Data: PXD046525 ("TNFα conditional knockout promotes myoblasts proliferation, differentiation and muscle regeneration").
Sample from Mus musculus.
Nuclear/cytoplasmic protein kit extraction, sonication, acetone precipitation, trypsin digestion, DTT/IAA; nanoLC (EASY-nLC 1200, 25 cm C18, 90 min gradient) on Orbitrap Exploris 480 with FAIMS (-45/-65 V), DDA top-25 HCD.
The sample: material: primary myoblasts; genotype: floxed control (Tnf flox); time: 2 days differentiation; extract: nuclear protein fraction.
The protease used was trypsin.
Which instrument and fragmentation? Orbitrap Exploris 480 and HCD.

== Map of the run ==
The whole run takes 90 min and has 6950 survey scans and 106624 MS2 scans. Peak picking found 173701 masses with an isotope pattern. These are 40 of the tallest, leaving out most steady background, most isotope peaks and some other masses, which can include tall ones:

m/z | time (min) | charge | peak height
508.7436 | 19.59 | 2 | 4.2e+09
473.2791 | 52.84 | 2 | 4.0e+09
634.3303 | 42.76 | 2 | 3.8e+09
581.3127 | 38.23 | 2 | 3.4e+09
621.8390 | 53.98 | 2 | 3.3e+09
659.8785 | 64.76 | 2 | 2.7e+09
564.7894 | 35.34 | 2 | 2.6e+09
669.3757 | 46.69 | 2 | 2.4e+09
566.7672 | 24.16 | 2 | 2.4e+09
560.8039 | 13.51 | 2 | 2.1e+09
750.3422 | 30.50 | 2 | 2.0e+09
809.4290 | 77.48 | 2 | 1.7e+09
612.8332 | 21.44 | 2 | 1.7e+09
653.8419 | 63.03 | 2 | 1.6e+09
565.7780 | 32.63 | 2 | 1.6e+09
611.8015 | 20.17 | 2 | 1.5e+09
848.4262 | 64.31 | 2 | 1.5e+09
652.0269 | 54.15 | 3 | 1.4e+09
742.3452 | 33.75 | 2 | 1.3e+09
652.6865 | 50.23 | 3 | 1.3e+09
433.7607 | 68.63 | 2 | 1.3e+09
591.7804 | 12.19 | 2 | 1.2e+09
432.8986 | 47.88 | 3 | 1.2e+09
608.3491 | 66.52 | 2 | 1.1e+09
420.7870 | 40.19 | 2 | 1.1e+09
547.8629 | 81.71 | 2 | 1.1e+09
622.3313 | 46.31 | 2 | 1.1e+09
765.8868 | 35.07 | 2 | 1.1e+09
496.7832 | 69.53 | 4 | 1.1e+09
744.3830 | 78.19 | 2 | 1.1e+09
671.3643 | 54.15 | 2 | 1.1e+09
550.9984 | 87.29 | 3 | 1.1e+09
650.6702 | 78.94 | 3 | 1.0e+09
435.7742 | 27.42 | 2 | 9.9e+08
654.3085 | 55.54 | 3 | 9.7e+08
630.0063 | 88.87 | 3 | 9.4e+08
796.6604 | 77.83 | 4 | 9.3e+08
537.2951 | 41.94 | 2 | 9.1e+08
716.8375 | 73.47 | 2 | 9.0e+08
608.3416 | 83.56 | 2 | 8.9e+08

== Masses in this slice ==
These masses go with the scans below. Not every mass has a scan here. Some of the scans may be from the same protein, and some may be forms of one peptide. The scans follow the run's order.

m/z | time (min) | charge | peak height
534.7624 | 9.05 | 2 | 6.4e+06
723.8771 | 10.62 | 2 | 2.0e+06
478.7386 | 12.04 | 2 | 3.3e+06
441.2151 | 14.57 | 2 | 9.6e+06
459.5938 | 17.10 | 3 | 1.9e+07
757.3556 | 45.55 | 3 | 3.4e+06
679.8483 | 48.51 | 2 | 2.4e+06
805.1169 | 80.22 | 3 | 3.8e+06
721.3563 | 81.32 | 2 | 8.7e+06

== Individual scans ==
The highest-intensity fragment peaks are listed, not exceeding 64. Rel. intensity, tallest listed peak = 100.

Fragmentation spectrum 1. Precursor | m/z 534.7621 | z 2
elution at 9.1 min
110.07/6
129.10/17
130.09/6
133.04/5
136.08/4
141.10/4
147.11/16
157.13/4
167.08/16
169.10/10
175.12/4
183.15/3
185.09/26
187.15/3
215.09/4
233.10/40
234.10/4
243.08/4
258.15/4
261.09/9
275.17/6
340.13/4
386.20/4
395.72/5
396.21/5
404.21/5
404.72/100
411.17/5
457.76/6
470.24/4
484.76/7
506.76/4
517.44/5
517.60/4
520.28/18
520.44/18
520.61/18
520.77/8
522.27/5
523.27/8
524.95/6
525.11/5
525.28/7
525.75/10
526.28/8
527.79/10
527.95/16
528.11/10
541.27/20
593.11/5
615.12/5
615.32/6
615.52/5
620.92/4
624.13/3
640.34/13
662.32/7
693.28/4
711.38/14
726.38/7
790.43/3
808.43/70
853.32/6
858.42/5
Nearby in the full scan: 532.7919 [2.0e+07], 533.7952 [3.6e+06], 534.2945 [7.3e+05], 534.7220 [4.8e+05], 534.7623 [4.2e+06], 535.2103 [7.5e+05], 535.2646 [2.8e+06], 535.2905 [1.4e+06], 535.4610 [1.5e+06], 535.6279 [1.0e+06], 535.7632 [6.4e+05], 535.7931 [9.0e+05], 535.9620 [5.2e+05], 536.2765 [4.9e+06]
Annotation: [(147.11, "y1 +K"), (275.17, "y2 +Q"), (404.21, "y3 +E"), (541.27, "y4 +H"), (640.34, "y5 +V"), (711.38, "y6 +A"), (808.43, "y7 +P"), (404.72, "y7(2+)"), (470.24, "y8(2+) +M"), (261.09, "b2 +EM"), (129.10, "y1-H2O"), (130.09, "y1-NH3"), (258.15, "y2-NH3"), (386.20, "y3-H2O"), (395.72, "y7-H2O(2+)"), (396.21, "y7-NH3(2+)"), (243.08, "b2-H2O"), (340.13, "b3-H2O"), (411.17, "b4-H2O"), (233.10, "a2"), (525.75, "precursor-H2O(2+)"), (141.10, "int(PA-CO)"), (169.10, "int(PA)"), (110.07, "immonium H"), (234.10, "a2 M+1")]
Peptide call: EMPAVHEQK (prob. 0.99)
From: Triadin (Trdn, E9Q9K5)

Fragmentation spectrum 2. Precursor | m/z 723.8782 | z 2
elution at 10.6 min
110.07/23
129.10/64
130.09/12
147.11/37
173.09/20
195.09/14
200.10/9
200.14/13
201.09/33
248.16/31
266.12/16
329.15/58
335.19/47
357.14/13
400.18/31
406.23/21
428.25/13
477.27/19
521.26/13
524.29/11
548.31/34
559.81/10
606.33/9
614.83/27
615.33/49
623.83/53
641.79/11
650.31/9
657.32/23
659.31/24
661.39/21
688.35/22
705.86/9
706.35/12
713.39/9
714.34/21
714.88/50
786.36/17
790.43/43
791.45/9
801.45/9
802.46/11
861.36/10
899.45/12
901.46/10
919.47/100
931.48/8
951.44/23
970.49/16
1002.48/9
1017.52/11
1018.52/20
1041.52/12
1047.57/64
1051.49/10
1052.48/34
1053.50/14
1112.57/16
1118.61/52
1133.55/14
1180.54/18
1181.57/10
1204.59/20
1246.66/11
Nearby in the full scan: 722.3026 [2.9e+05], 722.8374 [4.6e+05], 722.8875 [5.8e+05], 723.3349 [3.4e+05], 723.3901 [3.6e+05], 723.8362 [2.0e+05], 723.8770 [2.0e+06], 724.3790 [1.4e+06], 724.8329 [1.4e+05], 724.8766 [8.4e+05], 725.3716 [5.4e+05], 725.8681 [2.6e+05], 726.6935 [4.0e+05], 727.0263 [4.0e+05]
Annotation: [(147.11, "y1 +K"), (248.16, "y2 +T"), (335.19, "y3 +S"), (406.23, "y4 +A"), (477.27, "y5 +A"), (548.31, "y6 +A"), (661.39, "y7 +I"), (790.43, "y8 +E"), (919.47, "y9 +E"), (1047.57, "y10 +K"), (524.29, "y10(2+)"), (1118.61, "y11 +A"), (559.81, "y11(2+)"), (1246.66, "y12 +Q"), (623.83, "y12(2+)"), (688.35, "y13(2+) +E"), (201.09, "b2 +AE"), (329.15, "b3 +Q"), (400.18, "b4 +A"), (657.32, "b6 +KE"), (786.36, "b7 +E"), (899.45, "b8 +I"), (970.49, "b9 +A"), (1041.52, "b10 +A"), (521.26, "b10(2+)"), (1112.57, "b11 +A"), (129.10, "y1-H2O"), (130.09, "y1-NH3"), (901.46, "y9-H2O"), (614.83, "y12-H2O(2+)"), (615.33, "y12-NH3(2+)"), (1181.57, "b12-H2O"), (173.09, "a2"), (714.88, "precursor-H2O(2+)"), (200.10, "int(QA)"), (200.14, "int(AK)")]
Peptide call: AEQAKEEIAAASTK (prob. 0.99)
From: Triadin (Trdn, E9Q9K5)

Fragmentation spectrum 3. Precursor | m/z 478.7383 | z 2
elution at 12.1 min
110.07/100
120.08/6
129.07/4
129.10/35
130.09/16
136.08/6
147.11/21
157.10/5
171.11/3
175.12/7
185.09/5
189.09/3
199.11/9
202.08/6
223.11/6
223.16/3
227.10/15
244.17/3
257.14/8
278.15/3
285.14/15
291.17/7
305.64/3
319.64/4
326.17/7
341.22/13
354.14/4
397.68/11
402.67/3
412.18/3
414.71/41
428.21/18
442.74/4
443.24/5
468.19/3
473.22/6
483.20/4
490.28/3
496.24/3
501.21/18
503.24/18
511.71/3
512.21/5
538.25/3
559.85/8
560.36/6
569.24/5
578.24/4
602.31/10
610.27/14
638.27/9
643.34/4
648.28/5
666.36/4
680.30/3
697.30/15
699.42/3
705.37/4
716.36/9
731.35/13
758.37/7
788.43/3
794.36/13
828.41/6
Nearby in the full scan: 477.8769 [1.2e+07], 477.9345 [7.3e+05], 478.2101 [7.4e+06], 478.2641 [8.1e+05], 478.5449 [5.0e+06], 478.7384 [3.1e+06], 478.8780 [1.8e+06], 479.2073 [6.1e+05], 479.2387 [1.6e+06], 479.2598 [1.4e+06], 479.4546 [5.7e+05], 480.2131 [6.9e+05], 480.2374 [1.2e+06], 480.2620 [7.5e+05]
Annotation: [(147.11, "y1 +K"), (291.17, "y3 +SG"), (503.24, "y5 +PD"), (602.31, "y6 +V"), (731.35, "y7 +E"), (828.41, "y8 +P"), (414.71, "y8(2+)"), (129.07, "b2 +GA"), (129.10, "y1-H2O"), (130.09, "y1-NH3"), (538.25, "int(PEVPD)")]
Peptide call: GAPEVPDSGK (prob. 0.99)
From: Triadin (Trdn, E9Q9K5)
Probable co-eluting peptide: HFSEHPSMSNMK/3 at m/z 477.88, with y2 278.15, b2 285.14, b4 501.21, y5 610.27, b5 638.27, y6 697.30, y7 794.36

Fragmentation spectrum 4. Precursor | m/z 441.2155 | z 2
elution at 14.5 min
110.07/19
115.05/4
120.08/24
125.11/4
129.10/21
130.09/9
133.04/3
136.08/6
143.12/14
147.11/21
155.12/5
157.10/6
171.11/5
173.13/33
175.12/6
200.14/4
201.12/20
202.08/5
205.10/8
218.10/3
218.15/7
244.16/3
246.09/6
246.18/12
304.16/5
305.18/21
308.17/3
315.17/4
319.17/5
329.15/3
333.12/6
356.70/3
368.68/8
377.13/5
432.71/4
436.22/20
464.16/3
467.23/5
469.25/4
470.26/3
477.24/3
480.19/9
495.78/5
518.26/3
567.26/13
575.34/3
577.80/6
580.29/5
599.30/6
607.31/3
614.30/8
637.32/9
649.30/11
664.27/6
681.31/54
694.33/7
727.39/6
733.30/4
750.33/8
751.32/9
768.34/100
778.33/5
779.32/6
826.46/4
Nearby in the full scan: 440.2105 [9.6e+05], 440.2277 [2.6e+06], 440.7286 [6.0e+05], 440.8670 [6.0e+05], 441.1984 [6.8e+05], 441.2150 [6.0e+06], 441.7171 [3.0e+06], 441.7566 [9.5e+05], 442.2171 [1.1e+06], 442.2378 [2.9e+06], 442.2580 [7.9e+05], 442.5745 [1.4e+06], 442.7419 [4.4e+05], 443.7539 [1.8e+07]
Annotation: [(147.11, "y1 +K"), (218.15, "y2 +A"), (305.18, "y3 +S"), (436.22, "y4 +M"), (567.26, "y5 +M"), (681.31, "y6 +N"), (768.34, "y7 +S"), (201.12, "b2 +LS"), (315.17, "b3 +N"), (664.27, "b6 +MMS"), (129.10, "y1-H2O"), (130.09, "y1-NH3"), (200.14, "y2-H2O"), (750.33, "y7-H2O"), (751.32, "y7-NH3"), (173.13, "a2"), (432.71, "precursor-NH3(2+)"), (202.08, "int(SN)"), (218.10, "int(NM-CO)"), (246.09, "int(NM)"), (333.12, "int(SNM)"), (377.13, "int(NMM)"), (464.16, "int(SNMM)")]
Peptide call: LSNMMSAK (prob. 0.99)
From: Sphingosine-1-phosphate lyase 1 (Sgpl1, Q8R0X7)

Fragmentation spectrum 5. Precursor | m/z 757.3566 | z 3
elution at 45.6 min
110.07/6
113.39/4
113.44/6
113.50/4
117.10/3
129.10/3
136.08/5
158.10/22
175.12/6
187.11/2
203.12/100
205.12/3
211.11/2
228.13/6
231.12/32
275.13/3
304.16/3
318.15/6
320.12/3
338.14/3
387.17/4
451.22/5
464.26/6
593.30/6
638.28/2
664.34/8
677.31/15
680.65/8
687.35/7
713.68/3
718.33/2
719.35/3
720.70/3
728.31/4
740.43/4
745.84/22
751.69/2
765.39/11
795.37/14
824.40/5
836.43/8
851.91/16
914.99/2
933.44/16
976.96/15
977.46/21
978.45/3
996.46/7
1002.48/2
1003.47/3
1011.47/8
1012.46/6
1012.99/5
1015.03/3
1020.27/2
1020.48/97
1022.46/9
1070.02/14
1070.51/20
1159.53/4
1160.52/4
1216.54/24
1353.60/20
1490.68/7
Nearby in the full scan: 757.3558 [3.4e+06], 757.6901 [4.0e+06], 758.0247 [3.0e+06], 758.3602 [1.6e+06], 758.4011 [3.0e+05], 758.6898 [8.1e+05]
Annotation: [(175.12, "y1 +R"), (464.26, "y4 +AFA"), (593.30, "y5 +E"), (664.34, "y6 +A"), (765.39, "y7 +T"), (836.43, "y8 +A"), (996.46, "y9 +C[Carbamidomethyl]"), (1159.53, "y10 +Y"), (1216.54, "y11 +G"), (1353.60, "y12 +H"), (677.31, "y12(2+)"), (1490.68, "y13 +H"), (745.84, "y13(2+)"), (795.37, "y14(2+) +V"), (851.91, "y15(2+) +L"), (933.44, "y16(2+) +Y"), (976.96, "y17(2+) +S"), (1020.48, "y18(2+) +S"), (680.65, "y18(3+)"), (1070.02, "y19(2+) +V"), (713.68, "y19(3+)"), (231.12, "b2 +MV"), (318.15, "b3 +S"), (978.45, "y9-H2O"), (1011.47, "y18-H2O(2+)"), (387.17, "b4-H2O"), (203.12, "a2"), (751.69, "precursor-NH3(3+)"), (187.11, "int(VS)"), (275.13, "int(HH)"), (320.12, "int(SSY-H2O)"), (338.14, "int(SSY)"), (110.07, "immonium H"), (136.08, "immonium Y"), (977.46, "y17(2+) M+1")]
Peptide call: MVSSYLVHHGYC[Carbamidomethyl]ATAEAFAR (prob. 0.99)
From: Ran-binding protein 9 (Ranbp9, P69566)

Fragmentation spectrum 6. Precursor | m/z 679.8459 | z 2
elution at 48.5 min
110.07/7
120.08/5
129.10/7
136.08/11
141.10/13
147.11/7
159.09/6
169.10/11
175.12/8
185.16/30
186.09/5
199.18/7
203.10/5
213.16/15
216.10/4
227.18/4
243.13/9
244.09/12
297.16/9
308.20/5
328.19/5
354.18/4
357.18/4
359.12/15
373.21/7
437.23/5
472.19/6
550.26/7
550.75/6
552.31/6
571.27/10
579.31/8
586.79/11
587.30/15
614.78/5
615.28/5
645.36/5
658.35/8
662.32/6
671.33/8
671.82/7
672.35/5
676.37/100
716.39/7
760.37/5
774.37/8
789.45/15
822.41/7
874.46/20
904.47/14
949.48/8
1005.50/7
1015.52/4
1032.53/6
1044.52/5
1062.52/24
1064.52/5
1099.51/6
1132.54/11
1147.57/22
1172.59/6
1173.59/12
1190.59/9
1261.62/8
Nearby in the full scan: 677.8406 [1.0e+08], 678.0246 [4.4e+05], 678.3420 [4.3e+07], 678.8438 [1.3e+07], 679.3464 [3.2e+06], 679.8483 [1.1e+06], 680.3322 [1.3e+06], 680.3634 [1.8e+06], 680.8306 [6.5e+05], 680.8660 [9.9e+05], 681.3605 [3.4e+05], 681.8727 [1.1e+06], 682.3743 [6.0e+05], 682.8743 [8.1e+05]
Annotation: [(175.12, "y1 +R"), (716.39, "y6"), (874.46, "y8 +GT"), (1005.50, "y9 +M"), (1062.52, "y10 +G"), (1190.59, "y11 +Q"), (1261.62, "y12 +A"), (169.10, "b2 +PA"), (297.16, "b3 +Q"), (354.18, "b4 +G"), (1044.52, "y10-H2O"), (586.79, "y11-H2O(2+)"), (141.10, "a2"), (671.33, "precursor-NH3(2+)")]
Peptide call: PAQGMGTAEVLER (prob. 0.90)
From: Sphingosine-1-phosphate lyase 1 (Sgpl1, Q8R0X7)

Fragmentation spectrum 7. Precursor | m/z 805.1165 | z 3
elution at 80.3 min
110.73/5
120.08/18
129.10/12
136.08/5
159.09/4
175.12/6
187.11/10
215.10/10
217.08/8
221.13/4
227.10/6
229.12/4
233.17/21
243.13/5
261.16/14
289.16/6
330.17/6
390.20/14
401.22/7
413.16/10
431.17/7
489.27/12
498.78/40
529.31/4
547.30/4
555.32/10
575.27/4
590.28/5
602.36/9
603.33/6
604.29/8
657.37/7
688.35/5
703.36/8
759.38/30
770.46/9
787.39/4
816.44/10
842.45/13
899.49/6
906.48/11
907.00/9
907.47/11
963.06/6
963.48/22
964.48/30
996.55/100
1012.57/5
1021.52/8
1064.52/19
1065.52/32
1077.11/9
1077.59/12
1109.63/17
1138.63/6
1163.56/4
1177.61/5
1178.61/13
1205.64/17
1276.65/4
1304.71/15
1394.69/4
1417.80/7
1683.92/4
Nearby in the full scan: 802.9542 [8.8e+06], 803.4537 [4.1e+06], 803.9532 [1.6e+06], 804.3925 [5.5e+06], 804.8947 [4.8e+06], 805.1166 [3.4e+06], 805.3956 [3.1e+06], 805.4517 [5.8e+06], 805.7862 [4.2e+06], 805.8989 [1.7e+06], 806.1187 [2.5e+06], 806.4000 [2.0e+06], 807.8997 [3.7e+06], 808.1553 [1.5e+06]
Annotation: [(175.12, "y1 +R"), (401.22, "y3 +PE"), (529.31, "y4 +K"), (657.37, "y5 +Q"), (770.46, "y6 +I"), (899.49, "y7 +E"), (996.55, "y8 +P"), (498.78, "y8(2+)"), (1109.63, "y9 +L"), (555.32, "y9(2+)"), (842.45, "y14(2+)"), (1012.57, "y17(2+) +VIK"), (1077.11, "y18(2+) +E"), (261.16, "b2 +FL"), (390.20, "b3 +E"), (489.27, "b4 +V"), (602.36, "b5 +I"), (1205.64, "b10"), (1304.71, "b11 +V"), (1417.80, "b12 +L"), (233.17, "a2"), (227.10, "int(PE)"), (229.12, "int(EV)"), (243.13, "int(LE)"), (575.27, "int(PFC[Carbamidomethyl]AV)"), (688.35, "int(PFC[Carbamidomethyl]AVL)"), (120.08, "immonium F")]
Peptide call: FLEVIKPFC[Carbamidomethyl]AVLPEIQKPER (prob. 0.99)
From: Protein transport protein Sec61 subunit alpha isoform 2 (Sec61a2, Q9JLR1)

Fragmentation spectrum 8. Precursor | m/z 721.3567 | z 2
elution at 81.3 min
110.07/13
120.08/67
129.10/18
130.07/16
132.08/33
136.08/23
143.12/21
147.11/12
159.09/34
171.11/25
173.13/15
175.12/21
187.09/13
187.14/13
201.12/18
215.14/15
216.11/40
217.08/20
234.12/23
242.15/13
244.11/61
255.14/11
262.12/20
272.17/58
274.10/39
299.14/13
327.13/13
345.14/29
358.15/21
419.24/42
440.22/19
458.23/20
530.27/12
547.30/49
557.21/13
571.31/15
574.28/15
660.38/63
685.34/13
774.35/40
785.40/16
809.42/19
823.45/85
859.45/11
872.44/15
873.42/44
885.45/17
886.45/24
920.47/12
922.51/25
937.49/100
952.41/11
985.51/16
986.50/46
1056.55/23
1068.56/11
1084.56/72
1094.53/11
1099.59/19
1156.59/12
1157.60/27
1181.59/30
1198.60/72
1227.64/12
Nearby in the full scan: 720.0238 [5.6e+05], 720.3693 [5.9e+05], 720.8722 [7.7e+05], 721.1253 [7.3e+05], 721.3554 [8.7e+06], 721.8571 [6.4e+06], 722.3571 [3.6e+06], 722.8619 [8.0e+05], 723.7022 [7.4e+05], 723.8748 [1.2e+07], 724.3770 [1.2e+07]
Annotation: [(175.12, "y1 +R"), (272.17, "y2 +P"), (419.24, "y3 +F"), (547.30, "y4 +Q"), (660.38, "y5 +L"), (823.45, "y6 +Y"), (937.49, "y7 +N"), (1084.56, "y8 +F"), (1198.60, "y9 +N"), (244.11, "b2 +GW"), (358.15, "b3 +N"), (255.14, "y2-NH3"), (530.27, "y4-NH3"), (920.47, "y7-NH3"), (1181.59, "y9-NH3"), (216.11, "a2"), (234.12, "int(NF-CO)"), (242.15, "int(LQ)"), (262.12, "int(NF)"), (120.08, "immonium F"), (136.08, "immonium Y"), (159.09, "immonium W")]
Peptide call: GWNFNYLQFPR (prob. 0.99)
From: Sphingosine-1-phosphate lyase 1 (Sgpl1, Q8R0X7)

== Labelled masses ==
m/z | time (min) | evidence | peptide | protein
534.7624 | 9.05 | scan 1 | EMPAVHEQK | Trdn
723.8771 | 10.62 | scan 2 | AEQAKEEIAAASTK | Trdn
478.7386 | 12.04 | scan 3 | GAPEVPDSGK | Trdn
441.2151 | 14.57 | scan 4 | LSNMMSAK | Sgpl1
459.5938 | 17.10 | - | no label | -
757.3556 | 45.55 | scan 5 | MVSSYLVHHGYC[Carbamidomethyl]ATAEAFAR | Ranbp9
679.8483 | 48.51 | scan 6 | PAQGMGTAEVLER | Sgpl1
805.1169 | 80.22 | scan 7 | FLEVIKPFC[Carbamidomethyl]AVLPEIQKPER | Sec61a2
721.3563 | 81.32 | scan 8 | GWNFNYLQFPR | Sgpl1

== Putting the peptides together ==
- Scans 1, 2 and 3: 3 peptides of Triadin (Trdn, E9Q9K5). These scans cover residues 254-262, 420-433 and 552-561 of its 693 residues.
- Scans 4, 6 and 8: 3 peptides of Sphingosine-1-phosphate lyase 1 (Sgpl1, Q8R0X7). These scans cover residues 117-129 and 463-481 of its 568 residues.